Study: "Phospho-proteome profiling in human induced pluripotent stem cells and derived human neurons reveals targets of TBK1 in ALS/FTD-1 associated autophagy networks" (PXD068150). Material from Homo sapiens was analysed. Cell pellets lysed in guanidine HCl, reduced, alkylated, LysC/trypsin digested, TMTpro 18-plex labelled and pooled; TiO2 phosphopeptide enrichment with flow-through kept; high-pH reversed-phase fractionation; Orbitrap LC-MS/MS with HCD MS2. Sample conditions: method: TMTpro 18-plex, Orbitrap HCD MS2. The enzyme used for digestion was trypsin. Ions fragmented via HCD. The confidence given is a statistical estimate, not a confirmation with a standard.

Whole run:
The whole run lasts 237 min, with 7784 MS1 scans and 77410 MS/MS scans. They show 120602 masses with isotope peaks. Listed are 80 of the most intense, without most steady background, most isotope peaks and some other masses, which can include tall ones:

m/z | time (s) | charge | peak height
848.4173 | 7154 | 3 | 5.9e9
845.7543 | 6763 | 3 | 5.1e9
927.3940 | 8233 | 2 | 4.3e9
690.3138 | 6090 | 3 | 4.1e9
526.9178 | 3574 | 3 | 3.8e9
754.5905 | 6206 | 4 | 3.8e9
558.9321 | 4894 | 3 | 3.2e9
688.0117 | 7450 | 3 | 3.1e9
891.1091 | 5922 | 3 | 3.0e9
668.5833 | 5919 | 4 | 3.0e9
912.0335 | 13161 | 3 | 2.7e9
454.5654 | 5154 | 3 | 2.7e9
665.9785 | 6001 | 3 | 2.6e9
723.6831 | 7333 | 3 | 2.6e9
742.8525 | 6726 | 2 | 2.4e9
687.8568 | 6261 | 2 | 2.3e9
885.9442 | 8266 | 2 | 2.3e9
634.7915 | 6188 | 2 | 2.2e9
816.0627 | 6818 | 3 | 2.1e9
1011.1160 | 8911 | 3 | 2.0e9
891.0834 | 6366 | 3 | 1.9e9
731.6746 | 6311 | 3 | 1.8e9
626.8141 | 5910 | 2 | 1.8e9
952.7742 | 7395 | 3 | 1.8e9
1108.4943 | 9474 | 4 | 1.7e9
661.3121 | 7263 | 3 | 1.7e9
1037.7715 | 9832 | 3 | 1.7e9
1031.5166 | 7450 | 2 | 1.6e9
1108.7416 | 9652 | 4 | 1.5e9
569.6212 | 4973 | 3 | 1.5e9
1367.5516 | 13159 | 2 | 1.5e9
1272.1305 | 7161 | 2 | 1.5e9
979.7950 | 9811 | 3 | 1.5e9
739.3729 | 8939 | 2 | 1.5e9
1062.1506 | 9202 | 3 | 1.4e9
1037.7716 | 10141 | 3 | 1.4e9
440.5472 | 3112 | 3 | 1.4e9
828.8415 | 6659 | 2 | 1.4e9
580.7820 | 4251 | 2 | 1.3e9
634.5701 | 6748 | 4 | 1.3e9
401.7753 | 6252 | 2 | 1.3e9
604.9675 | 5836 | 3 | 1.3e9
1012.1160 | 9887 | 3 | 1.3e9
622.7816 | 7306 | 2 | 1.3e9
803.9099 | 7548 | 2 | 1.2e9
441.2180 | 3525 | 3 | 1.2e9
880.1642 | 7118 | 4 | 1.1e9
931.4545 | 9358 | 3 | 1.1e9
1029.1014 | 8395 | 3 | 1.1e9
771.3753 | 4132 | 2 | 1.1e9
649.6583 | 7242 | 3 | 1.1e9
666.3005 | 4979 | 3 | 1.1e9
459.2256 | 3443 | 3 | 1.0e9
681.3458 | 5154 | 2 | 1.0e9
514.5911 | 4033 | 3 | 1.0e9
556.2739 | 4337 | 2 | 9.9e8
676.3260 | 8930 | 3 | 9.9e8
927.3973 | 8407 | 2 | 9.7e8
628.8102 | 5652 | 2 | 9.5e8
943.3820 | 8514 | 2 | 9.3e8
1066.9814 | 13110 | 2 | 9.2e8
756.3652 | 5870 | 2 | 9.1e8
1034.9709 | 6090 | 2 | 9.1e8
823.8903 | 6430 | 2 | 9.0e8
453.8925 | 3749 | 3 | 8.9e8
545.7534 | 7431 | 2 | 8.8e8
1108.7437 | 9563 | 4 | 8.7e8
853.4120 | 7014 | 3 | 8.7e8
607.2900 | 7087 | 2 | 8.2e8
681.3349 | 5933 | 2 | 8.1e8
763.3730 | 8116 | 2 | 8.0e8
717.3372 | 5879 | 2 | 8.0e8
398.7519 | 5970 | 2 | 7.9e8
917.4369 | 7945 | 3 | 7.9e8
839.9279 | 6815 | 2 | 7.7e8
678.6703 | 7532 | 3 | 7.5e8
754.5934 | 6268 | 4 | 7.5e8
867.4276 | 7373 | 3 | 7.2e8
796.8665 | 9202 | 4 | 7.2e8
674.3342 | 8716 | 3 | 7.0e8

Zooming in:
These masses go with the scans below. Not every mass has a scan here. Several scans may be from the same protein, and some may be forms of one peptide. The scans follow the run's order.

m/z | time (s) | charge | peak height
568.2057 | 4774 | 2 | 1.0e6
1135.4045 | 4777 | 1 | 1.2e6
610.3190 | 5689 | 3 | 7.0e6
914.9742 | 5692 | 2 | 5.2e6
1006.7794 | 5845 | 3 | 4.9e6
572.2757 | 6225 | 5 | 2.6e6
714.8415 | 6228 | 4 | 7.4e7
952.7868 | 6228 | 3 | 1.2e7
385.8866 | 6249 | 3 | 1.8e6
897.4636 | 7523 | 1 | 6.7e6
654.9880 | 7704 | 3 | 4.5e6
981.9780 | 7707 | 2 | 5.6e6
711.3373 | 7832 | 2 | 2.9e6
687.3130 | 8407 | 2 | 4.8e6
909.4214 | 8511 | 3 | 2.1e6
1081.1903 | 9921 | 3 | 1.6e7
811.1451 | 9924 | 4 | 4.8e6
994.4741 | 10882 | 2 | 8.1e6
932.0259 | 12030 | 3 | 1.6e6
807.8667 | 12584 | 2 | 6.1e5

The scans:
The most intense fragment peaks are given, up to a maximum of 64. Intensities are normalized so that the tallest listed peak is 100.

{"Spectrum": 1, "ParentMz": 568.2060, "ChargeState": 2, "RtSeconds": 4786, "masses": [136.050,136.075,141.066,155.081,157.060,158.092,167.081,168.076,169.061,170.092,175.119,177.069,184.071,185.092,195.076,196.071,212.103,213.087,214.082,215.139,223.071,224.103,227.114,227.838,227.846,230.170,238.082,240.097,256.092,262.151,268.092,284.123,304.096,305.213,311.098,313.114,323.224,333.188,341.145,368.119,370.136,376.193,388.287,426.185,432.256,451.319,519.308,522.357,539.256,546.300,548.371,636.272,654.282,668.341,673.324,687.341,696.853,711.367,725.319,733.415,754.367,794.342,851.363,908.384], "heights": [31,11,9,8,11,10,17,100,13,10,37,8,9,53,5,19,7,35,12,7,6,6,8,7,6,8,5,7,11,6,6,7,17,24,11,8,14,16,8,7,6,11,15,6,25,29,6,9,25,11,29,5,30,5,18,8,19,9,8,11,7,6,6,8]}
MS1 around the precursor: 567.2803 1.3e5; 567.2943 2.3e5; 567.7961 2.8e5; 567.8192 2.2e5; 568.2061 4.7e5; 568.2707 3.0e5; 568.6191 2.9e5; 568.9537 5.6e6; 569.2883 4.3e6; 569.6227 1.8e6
Peptide candidates:
#1 (+42.01)-SGGS(+79.97)ADYNSR, secure
What each peak is:
- imm Y, 136.075
- y_1-NH3, 158.092
- b_2-H2O, 169.061
- y_1, 175.119
- y_2, 262.151
- b_4-H3PO4, 313.114
- y_3, 376.193
- y_8-H3PO4++, 426.185
- y_4, 539.256
- y_5-H2O, 636.272
- y_5, 654.282
- y_6, 725.319
- y_7-H3PO4, 794.342
- y_8-H3PO4, 851.363
- y_9-H3PO4, 908.384

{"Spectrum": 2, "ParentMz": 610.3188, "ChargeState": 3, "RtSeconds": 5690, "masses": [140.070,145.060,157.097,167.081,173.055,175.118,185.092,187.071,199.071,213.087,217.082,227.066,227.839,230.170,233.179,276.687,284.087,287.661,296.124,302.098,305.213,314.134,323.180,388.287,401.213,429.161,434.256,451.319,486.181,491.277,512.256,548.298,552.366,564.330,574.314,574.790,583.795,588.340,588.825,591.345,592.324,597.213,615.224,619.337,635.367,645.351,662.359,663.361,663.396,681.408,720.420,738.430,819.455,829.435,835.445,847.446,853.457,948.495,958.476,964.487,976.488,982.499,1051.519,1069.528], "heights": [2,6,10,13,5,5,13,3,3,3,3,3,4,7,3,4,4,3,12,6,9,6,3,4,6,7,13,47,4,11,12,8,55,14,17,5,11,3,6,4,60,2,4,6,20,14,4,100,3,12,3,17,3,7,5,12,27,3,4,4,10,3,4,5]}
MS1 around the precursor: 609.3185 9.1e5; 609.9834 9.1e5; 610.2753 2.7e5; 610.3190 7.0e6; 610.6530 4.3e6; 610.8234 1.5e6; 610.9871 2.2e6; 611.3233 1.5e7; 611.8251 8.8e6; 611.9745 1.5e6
Peptide candidates:
#1 (+304.21)-EGTAPSEN(+0.98)GETK(+304.21), secure
What each peak is:
- internal N(+0.98)G-CO, 145.060
- internal PS-CO, 157.097
- internal PS-H2O, 167.081
- internal N(+0.98)G, 173.055
- internal PS, 185.092
- internal GE, 187.071
- internal SE-H2O, 199.071
- internal SE, 217.082
- y_2++, 276.687
- internal EN(+0.98)G-H2O, 284.087
- internal PSE-H2O, 296.124
- internal EN(+0.98)G, 302.098
- whole tag, 305.213
- internal PSE, 314.134
- internal PSEN(+0.98), 429.161
- b_1, 434.256
- y_1, 451.319
- internal PSEN(+0.98)G, 486.181
- b_2, 491.277
- y_2, 552.366
- a_3, 564.330
- b_3-H2O, 574.314
- y_8-H2O++, 574.790
- y_8++, 583.795
- b_3, 592.324
- internal PSEN(+0.98)GE, 615.224
- a_4, 635.367
- b_4-H2O, 645.351
- b_4, 663.361
- y_3-H2O, 663.396
- y_3, 681.408
- y_4-H2O, 720.420
- y_4, 738.430
- a_6, 819.455
- b_6-H2O, 829.435
- y_5-H2O, 835.445
- b_6, 847.446
- y_5, 853.457
- a_7, 948.495
- b_7-H2O, 958.476
- y_6-H2O, 964.487
- b_7, 976.488
- y_6, 982.499
- y_7-H2O, 1051.519
- y_7, 1069.528

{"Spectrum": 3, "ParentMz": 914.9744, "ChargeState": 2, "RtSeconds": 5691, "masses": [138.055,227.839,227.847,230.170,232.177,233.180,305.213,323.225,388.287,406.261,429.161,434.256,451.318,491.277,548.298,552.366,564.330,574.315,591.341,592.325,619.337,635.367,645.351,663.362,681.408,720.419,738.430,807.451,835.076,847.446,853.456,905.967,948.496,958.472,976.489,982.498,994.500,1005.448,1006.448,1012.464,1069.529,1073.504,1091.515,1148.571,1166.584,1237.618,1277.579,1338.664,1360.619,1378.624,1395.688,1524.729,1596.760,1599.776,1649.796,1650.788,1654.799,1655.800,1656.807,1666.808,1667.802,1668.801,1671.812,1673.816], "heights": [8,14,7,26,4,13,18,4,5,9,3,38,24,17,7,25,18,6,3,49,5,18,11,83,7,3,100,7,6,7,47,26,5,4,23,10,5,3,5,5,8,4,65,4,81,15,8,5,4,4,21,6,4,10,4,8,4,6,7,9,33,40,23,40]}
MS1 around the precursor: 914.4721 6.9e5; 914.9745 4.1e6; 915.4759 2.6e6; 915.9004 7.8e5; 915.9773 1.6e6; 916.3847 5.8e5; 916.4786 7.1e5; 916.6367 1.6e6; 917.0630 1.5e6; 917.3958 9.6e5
Same neutral mass as scan 2, in a different charge state and at about the same time. The peaks in common include that scan's b_7, y_1, y_2, y_3, y_4, y_5, y_6 and y_7.
Peptide candidates:
#1 (+304.21)-EGTAPSEN(+0.98)GETK(+304.21), secure
What each peak is:
- whole tag, 305.213
- a_1, 406.261
- internal PSEN(+0.98), 429.161
- b_1, 434.256
- y_1, 451.318
- b_2, 491.277
- y_2, 552.366
- a_3, 564.330
- b_3-H2O, 574.315
- b_3, 592.325
- a_4, 635.367
- b_4-H2O, 645.351
- b_4, 663.362
- y_3, 681.408
- y_4-H2O, 720.419
- y_4, 738.430
- b_6, 847.446
- y_5, 853.456
- p-H2O++, 905.967
- a_7, 948.496
- b_7-H2O, 958.472
- b_7, 976.489
- y_6, 982.498
- y_7, 1069.529
- b_8-H2O, 1073.504
- b_8, 1091.515
- y_8-H2O, 1148.571
- y_8, 1166.584
- y_9, 1237.618
- b_10, 1277.579
- y_10, 1338.664
- b_11-H2O, 1360.619
- b_11, 1378.624
- y_11, 1395.688

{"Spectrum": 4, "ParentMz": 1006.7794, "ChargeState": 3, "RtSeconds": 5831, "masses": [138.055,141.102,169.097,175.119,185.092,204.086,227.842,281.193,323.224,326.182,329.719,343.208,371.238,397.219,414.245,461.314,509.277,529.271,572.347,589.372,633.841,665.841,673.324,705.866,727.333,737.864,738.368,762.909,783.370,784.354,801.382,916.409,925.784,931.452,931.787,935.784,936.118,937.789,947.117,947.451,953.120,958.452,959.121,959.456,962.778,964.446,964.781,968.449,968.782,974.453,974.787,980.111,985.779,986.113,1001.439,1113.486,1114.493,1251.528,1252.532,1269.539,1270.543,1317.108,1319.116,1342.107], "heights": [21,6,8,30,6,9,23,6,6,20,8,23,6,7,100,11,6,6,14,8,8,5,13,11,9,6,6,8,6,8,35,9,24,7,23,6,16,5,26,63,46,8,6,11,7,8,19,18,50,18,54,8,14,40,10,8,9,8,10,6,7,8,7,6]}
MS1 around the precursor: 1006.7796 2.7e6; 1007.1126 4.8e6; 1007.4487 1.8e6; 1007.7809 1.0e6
Peptide candidates:
#1 (+304.21)-RQPM(+15.99)PSPSEGSLSS(+79.97)GGM(+15.99)DQGSDAPAR, uncertain
#2 (+304.21)-RQPM(+15.99)PSPSEGSLS(+79.97)SGGM(+15.99)DQGSDAPAR, outside chance
The peaks do not settle the modification site.
What each peak is, taking the likeliest candidate:
- y_1, 175.119
- y_3-NH3, 326.182
- y_3, 343.208
- y_4-NH3, 397.219
- y_4, 414.245
- b_1, 461.314
- b_6++, 509.277
- y_5, 529.271
- b_2-NH3, 572.347
- b_2, 589.372
- b_9++, 665.841
- y_7, 673.324
- b_11++, 737.864
- b_11++ isotope, 738.368
- y_8-H2O, 783.370
- y_8-NH3, 784.354
- y_8, 801.382
- y_9, 916.409
- y_12-CH4SO, 1113.486
- y_12-CH4SO isotope, 1114.493

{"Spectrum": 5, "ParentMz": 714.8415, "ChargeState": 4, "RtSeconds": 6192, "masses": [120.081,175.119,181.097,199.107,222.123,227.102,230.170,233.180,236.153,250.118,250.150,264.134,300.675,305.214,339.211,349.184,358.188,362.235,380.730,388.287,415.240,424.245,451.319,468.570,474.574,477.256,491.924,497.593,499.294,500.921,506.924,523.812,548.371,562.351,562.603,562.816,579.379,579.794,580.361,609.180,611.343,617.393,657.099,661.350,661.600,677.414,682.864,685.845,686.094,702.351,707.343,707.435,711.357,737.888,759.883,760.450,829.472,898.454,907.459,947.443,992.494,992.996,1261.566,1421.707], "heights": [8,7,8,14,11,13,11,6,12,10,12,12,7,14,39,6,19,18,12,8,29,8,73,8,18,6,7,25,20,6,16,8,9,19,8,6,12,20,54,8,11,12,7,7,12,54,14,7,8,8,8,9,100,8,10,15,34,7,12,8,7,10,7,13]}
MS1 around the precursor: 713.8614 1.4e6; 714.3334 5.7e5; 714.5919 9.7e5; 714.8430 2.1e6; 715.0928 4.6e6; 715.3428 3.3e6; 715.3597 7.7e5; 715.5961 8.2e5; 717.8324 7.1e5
Peptide candidates:
#1 (+304.21)-GHTDTEGRPPS(+79.97)PPPTST(+79.97)PEK(+304.21), probable
What each peak is:
- internal PT-H2O, 181.097
- internal PT, 199.107
- internal PE, 227.102
- b_2++, 250.150
- b_3++, 300.675
- whole tag, 305.214
- y_3++, 339.211
- b_4-H2O++, 349.184
- b_4++, 358.188
- b_1, 362.235
- y_4-H3PO4++, 380.730
- y_5-H3PO4++, 424.245
- y_1, 451.319
- b_2, 499.294
- y_2-H2O, 562.351
- b_8++, 579.794
- y_2, 580.361
- y_3, 677.414
- b_11-H3PO4++, 711.357
- b_12-H3PO4++, 759.883
- y_4-H3PO4, 760.450
- b_15-H3PO4++, 907.459
- b_15-H2O++, 947.443
- b_11-H3PO4, 1421.707

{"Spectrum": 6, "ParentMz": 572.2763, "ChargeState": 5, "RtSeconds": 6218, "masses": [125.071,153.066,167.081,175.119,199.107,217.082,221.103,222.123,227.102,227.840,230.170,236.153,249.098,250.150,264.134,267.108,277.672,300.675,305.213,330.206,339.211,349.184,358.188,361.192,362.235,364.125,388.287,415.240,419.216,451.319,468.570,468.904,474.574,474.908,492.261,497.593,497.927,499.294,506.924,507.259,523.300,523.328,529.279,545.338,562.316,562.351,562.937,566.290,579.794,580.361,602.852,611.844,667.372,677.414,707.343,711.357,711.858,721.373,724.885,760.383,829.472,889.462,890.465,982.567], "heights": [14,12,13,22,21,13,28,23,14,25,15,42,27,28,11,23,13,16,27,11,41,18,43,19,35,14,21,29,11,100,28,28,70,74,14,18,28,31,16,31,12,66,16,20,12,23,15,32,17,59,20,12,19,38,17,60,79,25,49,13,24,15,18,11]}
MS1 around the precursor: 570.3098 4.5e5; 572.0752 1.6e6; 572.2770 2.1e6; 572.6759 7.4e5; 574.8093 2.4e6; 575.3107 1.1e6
Peptide candidates:
#1 (+304.21)-GHTDTEGRPPS(+79.97)PPPTST(+79.97)PEK(+304.21) at M+1, uncertain
#2 (+304.21)-GHTDTEGRPPS(+79.97)PPPTS(+79.97)TPEK(+304.21) at M+1, outside chance
#3 (+304.21)-GHTDTEGRPPS(+79.97)PPPT(+79.97)STPEK(+304.21) at M+1, outside chance
The peaks do not settle the modification site.
What each peak is, taking the likeliest candidate:
- b_2++, 250.150
- b_3++, 300.675
- whole tag, 305.213
- y_3-H2O++, 330.206
- y_3++, 339.211
- b_4-H2O++, 349.184
- b_4++, 358.188
- b_1, 362.235
- b_9+++, 419.216
- y_1, 451.319
- b_2, 499.294
- y_7-H3PO4++, 523.300
- y_2-H2O, 562.351
- b_8++, 579.794
- y_2, 580.361
- y_3, 677.414
- b_11-H3PO4++, 711.357
- b_11-H3PO4++ isotope, 711.858

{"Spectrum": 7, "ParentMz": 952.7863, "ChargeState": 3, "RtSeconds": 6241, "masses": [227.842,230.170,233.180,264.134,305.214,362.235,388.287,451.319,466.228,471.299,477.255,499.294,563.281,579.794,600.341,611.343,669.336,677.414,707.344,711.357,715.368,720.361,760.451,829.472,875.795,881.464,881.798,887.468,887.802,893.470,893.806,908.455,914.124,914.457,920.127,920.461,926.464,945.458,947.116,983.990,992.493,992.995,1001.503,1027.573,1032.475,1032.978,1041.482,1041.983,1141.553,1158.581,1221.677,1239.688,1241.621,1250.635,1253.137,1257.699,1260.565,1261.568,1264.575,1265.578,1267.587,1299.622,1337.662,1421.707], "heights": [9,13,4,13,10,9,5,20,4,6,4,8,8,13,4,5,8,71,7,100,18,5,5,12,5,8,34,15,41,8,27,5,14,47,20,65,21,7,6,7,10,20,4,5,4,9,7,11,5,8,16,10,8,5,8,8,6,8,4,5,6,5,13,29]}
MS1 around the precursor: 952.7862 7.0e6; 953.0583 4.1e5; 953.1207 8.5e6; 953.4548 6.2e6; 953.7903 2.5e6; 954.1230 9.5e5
The same neutral mass as scan 5, in a different charge state. The peaks in common include that scan's b_1, b_2, b_8++, y_1 and y_3.
Peptide candidates:
#1 (+304.21)-GHTDTEGRPPS(+79.97)PPPTST(+79.97)PEK(+304.21), favoured
#2 (+304.21)-GHTDTEGRPPS(+79.97)PPPTS(+79.97)TPEK(+304.21), outside chance
#3 (+304.21)-GHTDTEGRPPS(+79.97)PPPT(+79.97)STPEK(+304.21), outside chance
The peaks do not settle the modification site.
What each peak is, taking the likeliest candidate:
- whole tag, 305.214
- b_1, 362.235
- y_1, 451.319
- a_2, 471.299
- b_2, 499.294
- y_7-H2O++, 563.281
- b_8++, 579.794
- b_3, 600.341
- y_9++, 669.336
- y_3, 677.414
- b_11-H3PO4++, 711.357
- b_4, 715.368
- y_4-H3PO4, 760.451
- p-H3PO4+++, 920.127
- b_6, 945.458
- p-NH3+++, 947.116
- b_17-H3PO4++, 1041.482
- b_17-H3PO4++ isotope, 1041.983
- b_8-NH3, 1141.553
- b_8, 1158.581
- y_9-H3PO4, 1239.688
- y_9, 1337.662
- b_11-H3PO4, 1421.707

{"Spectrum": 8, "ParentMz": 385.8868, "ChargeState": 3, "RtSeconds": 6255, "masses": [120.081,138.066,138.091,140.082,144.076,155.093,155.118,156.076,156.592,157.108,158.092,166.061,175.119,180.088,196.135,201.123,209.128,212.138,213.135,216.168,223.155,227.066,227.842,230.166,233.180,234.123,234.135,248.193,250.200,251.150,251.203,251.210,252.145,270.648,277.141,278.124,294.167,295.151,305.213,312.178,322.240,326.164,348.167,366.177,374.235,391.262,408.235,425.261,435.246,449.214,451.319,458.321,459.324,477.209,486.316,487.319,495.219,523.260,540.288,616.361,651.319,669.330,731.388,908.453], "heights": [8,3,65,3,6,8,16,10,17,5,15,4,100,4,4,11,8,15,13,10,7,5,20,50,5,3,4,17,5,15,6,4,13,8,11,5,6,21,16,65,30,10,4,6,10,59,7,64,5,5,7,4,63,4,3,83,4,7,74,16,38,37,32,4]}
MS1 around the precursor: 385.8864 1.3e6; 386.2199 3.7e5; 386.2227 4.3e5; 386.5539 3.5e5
Peptide candidates:
#1 (+304.21)-S(-18.01)IEDLHR, uncertain
#2 (+304.21)-S(-18.01)LEDIHR, uncertain
Leucine and isoleucine cannot be told apart here.
What each peak is, taking the likeliest candidate:
- y_2++, 156.592
- y_1-H2O, 157.108
- y_1-NH3, 158.092
- y_1, 175.119
- y_3++, 213.135
- internal LH-CO, 223.155
- internal LH, 251.150
- y_4++, 270.648
- y_2-H2O, 294.167
- y_2-NH3, 295.151
- whole tag, 305.213
- y_2, 312.178
- y_5-H2O++, 326.164
- internal DLH, 366.177
- b_1, 374.235
- y_3-NH3, 408.235
- y_3, 425.261
- a_2, 459.324
- b_2, 487.319
- internal EDLH, 495.219
- y_4-NH3, 523.260
- y_4, 540.288
- b_3, 616.361
- y_5-H2O, 651.319
- y_5, 669.330
- b_4, 731.388

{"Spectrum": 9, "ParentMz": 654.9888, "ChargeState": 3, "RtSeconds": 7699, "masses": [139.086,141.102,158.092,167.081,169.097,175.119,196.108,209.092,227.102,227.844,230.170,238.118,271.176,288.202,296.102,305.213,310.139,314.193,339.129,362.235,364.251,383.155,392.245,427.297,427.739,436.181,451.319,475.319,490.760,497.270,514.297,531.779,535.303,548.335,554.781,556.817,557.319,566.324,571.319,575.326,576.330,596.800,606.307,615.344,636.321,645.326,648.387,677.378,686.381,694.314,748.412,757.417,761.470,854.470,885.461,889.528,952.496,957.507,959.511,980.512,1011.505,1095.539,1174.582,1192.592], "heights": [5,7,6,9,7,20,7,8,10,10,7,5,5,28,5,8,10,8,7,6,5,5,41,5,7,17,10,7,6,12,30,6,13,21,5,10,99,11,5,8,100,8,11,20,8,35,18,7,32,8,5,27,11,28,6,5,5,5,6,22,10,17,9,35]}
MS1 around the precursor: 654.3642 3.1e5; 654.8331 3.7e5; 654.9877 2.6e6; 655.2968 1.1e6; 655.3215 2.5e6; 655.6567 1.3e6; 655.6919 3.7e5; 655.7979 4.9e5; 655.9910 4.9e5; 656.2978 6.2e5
Peptide candidates:
#1 (+304.21)-SPSPPDGS(+79.97)PAATPEIR, secure
What each peak is:
- internal PA-CO, 141.102
- y_1-NH3, 158.092
- internal PA, 169.097
- y_1, 175.119
- internal PE-H2O, 209.092
- internal PE, 227.102
- y_2-NH3, 271.176
- y_2, 288.202
- whole tag, 305.213
- internal PPD, 310.139
- a_1, 364.251
- b_1, 392.245
- y_8++, 427.739
- y_10-H3PO4++, 490.760
- y_4-NH3, 497.270
- y_4, 514.297
- a_3, 548.335
- b_3, 576.330
- y_12-H3PO4++, 596.800
- y_5, 615.344
- y_13-H3PO4++, 645.326
- y_6, 686.381
- y_13++, 694.314
- y_7, 757.417
- y_8, 854.470
- b_6, 885.461
- y_10-H3PO4, 980.512
- b_8-H3PO4, 1011.505
- y_11-H3PO4, 1095.539
- y_12-H3PO4, 1192.592

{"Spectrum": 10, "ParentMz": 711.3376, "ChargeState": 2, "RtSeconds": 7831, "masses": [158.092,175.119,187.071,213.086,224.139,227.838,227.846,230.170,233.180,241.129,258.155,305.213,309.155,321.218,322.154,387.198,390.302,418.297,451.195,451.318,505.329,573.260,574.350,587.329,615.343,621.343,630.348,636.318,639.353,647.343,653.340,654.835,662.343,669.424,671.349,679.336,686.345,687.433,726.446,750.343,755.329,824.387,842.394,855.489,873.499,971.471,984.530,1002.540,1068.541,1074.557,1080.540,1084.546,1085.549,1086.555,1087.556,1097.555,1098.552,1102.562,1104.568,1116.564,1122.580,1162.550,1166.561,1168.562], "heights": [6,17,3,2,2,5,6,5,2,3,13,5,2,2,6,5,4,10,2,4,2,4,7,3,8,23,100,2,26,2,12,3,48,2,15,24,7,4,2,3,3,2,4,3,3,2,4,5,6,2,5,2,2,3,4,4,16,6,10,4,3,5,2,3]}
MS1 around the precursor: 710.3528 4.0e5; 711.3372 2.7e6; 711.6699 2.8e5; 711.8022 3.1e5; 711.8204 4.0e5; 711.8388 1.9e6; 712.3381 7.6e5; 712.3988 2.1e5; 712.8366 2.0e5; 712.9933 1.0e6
Peptide candidates:
#1 (+304.21)-LSS(+79.97)LGEEM(+15.99)R, secure
What each peak is:
- y_1-NH3, 158.092
- y_1, 175.119
- y_2-CH4SO, 258.155
- whole tag, 305.213
- y_2, 322.154
- y_3-CH4SO, 387.198
- a_1, 390.302
- b_1, 418.297
- y_3, 451.195
- b_2, 505.329
- y_5-CH4SO, 573.260
- b_3-H3PO4, 574.350
- p-H3PO4++, 662.343
- p-CH4SO++, 679.336
- y_6-CH4SO, 686.345
- b_4-H3PO4, 687.433
- y_6, 750.343
- b_6-H3PO4, 873.499
- b_6, 971.471
- b_7-H3PO4, 1002.540

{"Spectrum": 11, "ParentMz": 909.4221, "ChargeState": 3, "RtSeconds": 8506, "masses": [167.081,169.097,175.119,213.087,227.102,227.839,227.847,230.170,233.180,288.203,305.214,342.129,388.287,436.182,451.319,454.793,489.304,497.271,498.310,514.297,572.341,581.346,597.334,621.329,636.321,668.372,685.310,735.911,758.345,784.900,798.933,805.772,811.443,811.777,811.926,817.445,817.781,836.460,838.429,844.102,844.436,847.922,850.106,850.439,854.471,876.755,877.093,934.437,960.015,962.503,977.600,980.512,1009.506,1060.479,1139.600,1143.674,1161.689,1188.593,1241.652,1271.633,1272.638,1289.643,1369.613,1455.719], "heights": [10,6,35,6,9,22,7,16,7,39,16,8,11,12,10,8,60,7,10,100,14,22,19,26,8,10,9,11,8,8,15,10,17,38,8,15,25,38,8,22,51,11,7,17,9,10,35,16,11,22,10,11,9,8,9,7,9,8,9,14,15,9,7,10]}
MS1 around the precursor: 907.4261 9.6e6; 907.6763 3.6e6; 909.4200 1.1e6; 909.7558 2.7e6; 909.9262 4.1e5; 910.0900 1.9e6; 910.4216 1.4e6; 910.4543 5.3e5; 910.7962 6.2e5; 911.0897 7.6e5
Against scan 9, this peptide measures about 763.30 Da heavier. Shared peaks include scan 9's y_1, y_2 and y_4.
Peptide candidates:
#1 (+304.21)-GNK(+304.21)S(+79.97)PSPPDGS(+79.97)PAAT(+79.97)PEIR, favoured
#2 (+304.21)-GNK(+304.21)SPS(+79.97)PPDGS(+79.97)PAAT(+79.97)PEIR, outside chance
The peaks do not settle the modification site.
What each peak is, taking the likeliest candidate:
- internal PA, 169.097
- y_1, 175.119
- internal PD, 213.087
- internal PE, 227.102
- y_2, 288.203
- whole tag, 305.214
- b_3++, 454.793
- b_4-H3PO4++, 489.304
- y_4-NH3, 497.271
- y_4, 514.297
- b_6-H3PO4++, 581.346
- y_5-H3PO4, 597.334
- b_6-H2O++, 621.329
- y_6-H3PO4, 668.372
- y_13-H3PO4++, 685.310
- b_9-H3PO4++, 735.911
- b_9++, 784.900
- y_8-H3PO4, 836.460
- b_11-H3PO4++, 847.922
- p-H3PO4+++, 876.755
- y_8, 934.437
- b_4-H3PO4, 977.600
- y_10-H3PO4, 1060.479
- b_6-H3PO4, 1161.689
- b_6-H2O, 1241.652
- y_13-H3PO4, 1369.613

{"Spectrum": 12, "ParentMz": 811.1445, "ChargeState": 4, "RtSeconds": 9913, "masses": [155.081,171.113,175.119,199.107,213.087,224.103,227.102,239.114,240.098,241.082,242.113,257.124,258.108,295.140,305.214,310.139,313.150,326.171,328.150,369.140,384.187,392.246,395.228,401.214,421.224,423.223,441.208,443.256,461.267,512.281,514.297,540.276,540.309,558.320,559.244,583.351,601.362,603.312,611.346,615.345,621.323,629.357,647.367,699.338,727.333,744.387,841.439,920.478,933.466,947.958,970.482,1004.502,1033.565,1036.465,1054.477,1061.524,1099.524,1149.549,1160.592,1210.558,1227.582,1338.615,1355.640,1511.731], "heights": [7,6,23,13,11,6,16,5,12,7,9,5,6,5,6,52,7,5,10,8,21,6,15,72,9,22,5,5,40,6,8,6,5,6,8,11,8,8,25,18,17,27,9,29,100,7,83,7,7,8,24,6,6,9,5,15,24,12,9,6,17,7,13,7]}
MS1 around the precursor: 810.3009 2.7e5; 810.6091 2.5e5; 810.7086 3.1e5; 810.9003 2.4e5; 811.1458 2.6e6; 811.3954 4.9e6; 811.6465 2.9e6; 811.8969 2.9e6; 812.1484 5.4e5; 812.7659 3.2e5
Peptide candidates:
#1 (+304.21)-SS(+79.97)PAPPDLPTPGSAAGVQQEEPETIPER, secure
What each peak is:
- internal PG, 155.081
- internal PT-CO, 171.113
- y_1, 175.119
- internal PT, 199.107
- internal PD, 213.087
- internal PGS-H2O, 224.103
- internal EP, 227.102
- internal QE-H2O, 240.098
- internal PGS, 242.113
- internal QQ, 257.124
- internal QE, 258.108
- whole tag, 305.214
- internal PPD, 310.139
- internal PGSA, 313.150
- internal PDL, 326.171
- internal PET, 328.150
- y_3-NH3, 384.187
- b_1, 392.246
- y_3, 401.214
- y_7++, 421.224
- internal PPDL, 423.223
- internal PGSAAG, 441.208
- b_2-H3PO4, 461.267
- y_4, 514.297
- b_3-H3PO4, 558.320
- b_2, 559.244
- y_5, 615.345
- internal PPDLPT, 621.323
- b_4-H3PO4, 629.357
- a_4, 699.338
- b_4, 727.333
- y_6, 744.387
- y_7, 841.439
- y_18++, 947.958
- y_8, 970.482
- b_7, 1036.465
- y_9, 1099.524
- b_8, 1149.549
- y_10-NH3, 1210.558
- y_10, 1227.582
- y_11-NH3, 1338.615
- y_11, 1355.640
- y_13, 1511.731

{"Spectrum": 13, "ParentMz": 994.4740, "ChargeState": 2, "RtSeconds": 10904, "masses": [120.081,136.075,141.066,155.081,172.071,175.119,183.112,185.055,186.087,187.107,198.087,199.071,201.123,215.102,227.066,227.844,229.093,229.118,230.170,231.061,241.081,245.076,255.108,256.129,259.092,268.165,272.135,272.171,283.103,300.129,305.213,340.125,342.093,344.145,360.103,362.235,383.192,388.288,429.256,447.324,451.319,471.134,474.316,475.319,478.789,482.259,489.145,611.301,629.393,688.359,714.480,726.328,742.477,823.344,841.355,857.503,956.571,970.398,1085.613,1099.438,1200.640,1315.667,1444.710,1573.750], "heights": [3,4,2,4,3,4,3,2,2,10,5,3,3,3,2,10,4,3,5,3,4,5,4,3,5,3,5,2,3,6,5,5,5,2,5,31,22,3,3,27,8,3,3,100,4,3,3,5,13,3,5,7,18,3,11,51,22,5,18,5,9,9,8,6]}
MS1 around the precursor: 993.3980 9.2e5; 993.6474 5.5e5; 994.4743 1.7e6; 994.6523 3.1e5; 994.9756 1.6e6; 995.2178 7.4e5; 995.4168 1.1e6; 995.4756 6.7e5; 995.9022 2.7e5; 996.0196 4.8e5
Peptide candidates:
#1 (+304.21)-GIPGLDVEDDEEGGGGAP, secure
What each peak is:
- internal PG, 155.081
- internal GGG, 172.071
- internal GGA, 186.087
- y_2, 187.107
- internal LD-CO, 201.123
- internal DV, 215.102
- internal ED-H2O, 227.066
- internal GGGG, 229.093
- internal LD, 229.118
- internal DD, 231.061
- internal EE-H2O, 241.081
- internal ED, 245.076
- internal EE, 259.092
- internal IPG, 268.165
- whole tag, 305.213
- internal EDD-H2O, 342.093
- internal DVE, 344.145
- internal EDD, 360.103
- b_1, 362.235
- internal PGLD, 383.192
- a_2, 447.324
- b_2, 475.319
- internal PGLDV, 482.259
- internal EDDE, 489.145
- internal PGLDVE, 611.301
- b_4, 629.393
- a_5, 714.480
- b_5, 742.477
- b_6, 857.503
- b_7, 956.571
- b_8, 1085.613
- b_9, 1200.640
- b_10, 1315.667
- b_11, 1444.710
- b_12, 1573.750

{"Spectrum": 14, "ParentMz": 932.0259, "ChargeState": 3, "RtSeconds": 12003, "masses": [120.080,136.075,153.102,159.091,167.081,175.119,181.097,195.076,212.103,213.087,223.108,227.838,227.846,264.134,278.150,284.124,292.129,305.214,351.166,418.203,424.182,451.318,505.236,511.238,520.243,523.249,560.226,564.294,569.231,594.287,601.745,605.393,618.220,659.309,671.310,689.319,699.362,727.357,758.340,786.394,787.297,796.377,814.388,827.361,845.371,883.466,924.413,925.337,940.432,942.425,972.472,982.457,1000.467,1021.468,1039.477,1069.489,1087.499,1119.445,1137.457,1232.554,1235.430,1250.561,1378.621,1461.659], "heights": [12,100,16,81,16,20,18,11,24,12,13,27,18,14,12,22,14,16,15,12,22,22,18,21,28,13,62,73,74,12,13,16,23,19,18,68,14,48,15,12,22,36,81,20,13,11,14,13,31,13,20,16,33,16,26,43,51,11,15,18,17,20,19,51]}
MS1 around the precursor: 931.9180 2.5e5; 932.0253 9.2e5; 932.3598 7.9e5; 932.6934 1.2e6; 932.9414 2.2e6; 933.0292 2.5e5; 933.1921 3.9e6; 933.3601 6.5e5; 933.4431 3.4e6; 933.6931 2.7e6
Peptide candidates:
#1 (+304.21)-GSDYSWSYQT(+79.97)PPSS(+79.97)PSSS(+79.97)SSR, favoured
#2 (+304.21)-GSDYSWSYQT(+79.97)PPS(+79.97)SPSSSSS(+79.97)R, outside chance
#3 (+304.21)-GSDYSWSYQT(+79.97)PPS(+79.97)SPSSS(+79.97)SSR, outside chance
#4 (+304.21)-GSDYSWSYQT(+79.97)PPS(+79.97)SPSSSS(+79.97)SR, outside chance
The peaks do not settle the modification site.
What each peak is, taking the likeliest candidate:
- imm Y, 136.075
- imm W, 159.091
- y_1, 175.119
- internal YQ-CO, 264.134
- internal YQ, 292.129
- whole tag, 305.214
- y_4-H3PO4, 418.203
- y_5-H3PO4, 505.236
- b_3, 564.294
- y_11-H3PO4++, 569.231
- y_11++, 618.220
- y_7-H3PO4, 689.319
- a_4, 699.362
- b_4, 727.357
- a_5, 786.394
- y_7, 787.297
- b_5-H2O, 796.377
- b_5, 814.388
- a_6, 972.472
- b_6-H2O, 982.457
- b_6, 1000.467
- b_7-H2O, 1069.489
- b_7, 1087.499
- y_11-H3PO4, 1137.457
- b_8-H2O, 1232.554
- y_11, 1235.430
- b_8, 1250.561
- b_9, 1378.621
- b_10-H3PO4, 1461.659

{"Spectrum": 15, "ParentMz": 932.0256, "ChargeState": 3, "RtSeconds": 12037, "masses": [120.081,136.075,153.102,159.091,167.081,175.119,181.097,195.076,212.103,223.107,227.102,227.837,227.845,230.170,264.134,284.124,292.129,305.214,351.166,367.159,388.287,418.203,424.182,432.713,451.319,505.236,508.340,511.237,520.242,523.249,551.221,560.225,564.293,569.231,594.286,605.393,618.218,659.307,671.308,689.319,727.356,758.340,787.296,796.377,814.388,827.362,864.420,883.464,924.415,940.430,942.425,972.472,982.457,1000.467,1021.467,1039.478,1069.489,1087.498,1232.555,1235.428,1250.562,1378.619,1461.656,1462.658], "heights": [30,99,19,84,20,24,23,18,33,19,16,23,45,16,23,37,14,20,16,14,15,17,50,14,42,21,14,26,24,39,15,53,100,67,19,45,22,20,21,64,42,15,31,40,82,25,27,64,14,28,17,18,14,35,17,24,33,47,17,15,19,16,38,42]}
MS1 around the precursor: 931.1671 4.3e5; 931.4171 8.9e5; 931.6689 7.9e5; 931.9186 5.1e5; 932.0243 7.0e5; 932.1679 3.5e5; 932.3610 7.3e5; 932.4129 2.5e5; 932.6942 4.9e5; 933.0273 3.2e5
Peptide candidates:
#1 (+304.21)-GSDYSWSYQT(+79.97)PPS(+79.97)SPSSSSS(+79.97)R, outside chance
#2 (+304.21)-GSDYSWSYQT(+79.97)PPS(+79.97)SPSSS(+79.97)SSR, outside chance
#3 (+304.21)-GSDYSWSYQT(+79.97)PPSS(+79.97)PS(+79.97)SSSSR, outside chance
#4 (+304.21)-GSDYSWSYQT(+79.97)PPS(+79.97)SPSSSS(+79.97)SR, outside chance
The peaks do not settle the modification site.
What each peak is, taking the likeliest candidate:
- imm Y, 136.075
- imm W, 159.091
- y_1, 175.119
- internal YQ-CO, 264.134
- internal YQ, 292.129
- whole tag, 305.214
- y_4-H3PO4, 418.203
- y_5-H3PO4, 505.236
- b_3, 564.293
- y_11-H3PO4++, 569.231
- y_11++, 618.218
- y_7-H3PO4, 689.319
- b_4, 727.356
- y_7, 787.296
- b_5-H2O, 796.377
- b_5, 814.388
- a_6, 972.472
- b_6-H2O, 982.457
- b_6, 1000.467
- b_7-H2O, 1069.489
- b_7, 1087.498
- b_8-H2O, 1232.555
- y_11, 1235.428
- b_8, 1250.562
- b_9, 1378.619
- b_10-H3PO4, 1461.656
- b_10-H3PO4 isotope, 1462.658

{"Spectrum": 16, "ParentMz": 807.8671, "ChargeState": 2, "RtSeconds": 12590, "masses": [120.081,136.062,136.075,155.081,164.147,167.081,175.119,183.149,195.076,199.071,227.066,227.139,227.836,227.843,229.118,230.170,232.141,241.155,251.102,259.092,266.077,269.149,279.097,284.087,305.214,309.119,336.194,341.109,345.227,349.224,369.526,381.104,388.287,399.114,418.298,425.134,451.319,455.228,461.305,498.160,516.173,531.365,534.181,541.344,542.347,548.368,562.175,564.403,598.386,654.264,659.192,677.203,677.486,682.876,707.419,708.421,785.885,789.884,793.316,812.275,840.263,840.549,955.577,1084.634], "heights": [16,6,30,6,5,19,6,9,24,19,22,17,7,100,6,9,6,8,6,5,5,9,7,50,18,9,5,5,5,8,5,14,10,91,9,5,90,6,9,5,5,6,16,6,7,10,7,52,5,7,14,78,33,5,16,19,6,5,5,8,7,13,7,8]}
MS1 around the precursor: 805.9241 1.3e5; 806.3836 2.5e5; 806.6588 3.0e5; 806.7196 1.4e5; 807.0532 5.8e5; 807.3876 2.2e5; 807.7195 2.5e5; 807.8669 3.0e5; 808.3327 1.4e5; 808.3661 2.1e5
Peptide candidates:
#1 (+42.01)-S(+79.97)DGDYDYLIK(+304.21), secure
What each peak is:
- imm Y, 136.075
- b_2-H3PO4, 227.066
- internal DY-CO, 251.102
- internal DY, 279.097
- b_3-H3PO4, 284.087
- whole tag, 305.214
- b_4-H3PO4, 399.114
- y_1, 451.319
- b_5-H3PO4, 562.175
- y_2, 564.403
- b_6-H3PO4, 677.203
- y_3, 677.486
- b_7-H3PO4, 840.263
- y_4, 840.549
- y_5, 955.577

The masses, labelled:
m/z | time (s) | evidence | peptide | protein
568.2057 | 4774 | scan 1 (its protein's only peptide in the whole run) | (+42.01)-SGGS(+79.97)ADYNSR | EIF4A2 (rests on one peptide)
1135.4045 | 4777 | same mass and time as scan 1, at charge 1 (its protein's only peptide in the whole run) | (+42.01)-SGGS(+79.97)ADYNSR | EIF4A2 (rests on one peptide)
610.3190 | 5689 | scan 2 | (+304.21)-EGTAPSEN(+0.98)GETK(+304.21) | HMGN3
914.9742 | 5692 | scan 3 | (+304.21)-EGTAPSEN(+0.98)GETK(+304.21) | HMGN3
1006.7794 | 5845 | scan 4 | (+304.21)-RQPM(+15.99)PSPSEGSLSS(+79.97)GGM(+15.99)DQGSDAPAR (site uncertain) | CDC42BPA
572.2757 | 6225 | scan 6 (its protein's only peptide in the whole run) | (+304.21)-GHTDTEGRPPS(+79.97)PPPTST(+79.97)PEK(+304.21) at M+1 (site uncertain) | HSF1 (rests on one peptide)
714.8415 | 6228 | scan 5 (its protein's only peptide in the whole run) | (+304.21)-GHTDTEGRPPS(+79.97)PPPTST(+79.97)PEK(+304.21) | HSF1 (rests on one peptide)
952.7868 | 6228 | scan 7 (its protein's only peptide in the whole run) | (+304.21)-GHTDTEGRPPS(+79.97)PPPTST(+79.97)PEK(+304.21) (site uncertain) | HSF1 (rests on one peptide)
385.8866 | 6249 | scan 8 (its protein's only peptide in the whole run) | (+304.21)-S(-18.01)IEDLHR (I or L uncertain) | FMNL2 (or a close relative) (rests on one peptide)
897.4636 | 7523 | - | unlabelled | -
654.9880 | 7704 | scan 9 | (+304.21)-SPSPPDGS(+79.97)PAATPEIR | BIN1
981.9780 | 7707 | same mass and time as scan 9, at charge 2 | (+304.21)-SPSPPDGS(+79.97)PAATPEIR | BIN1
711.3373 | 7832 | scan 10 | (+304.21)-LSS(+79.97)LGEEM(+15.99)R | S100PBP
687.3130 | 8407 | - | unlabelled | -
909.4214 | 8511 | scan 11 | (+304.21)-GNK(+304.21)S(+79.97)PSPPDGS(+79.97)PAAT(+79.97)PEIR (site uncertain) | BIN1
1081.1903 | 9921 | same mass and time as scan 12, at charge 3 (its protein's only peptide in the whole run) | (+304.21)-SS(+79.97)PAPPDLPTPGSAAGVQQEEPETIPER | ZSCAN18 (rests on one peptide)
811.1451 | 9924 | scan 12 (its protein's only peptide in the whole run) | (+304.21)-SS(+79.97)PAPPDLPTPGSAAGVQQEEPETIPER | ZSCAN18 (rests on one peptide)
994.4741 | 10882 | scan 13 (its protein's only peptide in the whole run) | (+304.21)-GIPGLDVEDDEEGGGGAP | AKAP8L (rests on one peptide)
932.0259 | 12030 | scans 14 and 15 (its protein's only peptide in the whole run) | (+304.21)-GSDYSWSYQT(+79.97)PPSS(+79.97)PSSS(+79.97)SSR (site uncertain) | MTSS2 (rests on one peptide)
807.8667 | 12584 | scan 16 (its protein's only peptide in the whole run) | (+42.01)-S(+79.97)DGDYDYLIK(+304.21) | RAB27A (rests on one peptide)

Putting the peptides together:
- Scans 9 and 11: 2 peptides of Myc box-dependent-interacting protein 1 (BIN1, O00499). These scans cover residues 293-311 of its 593 residues.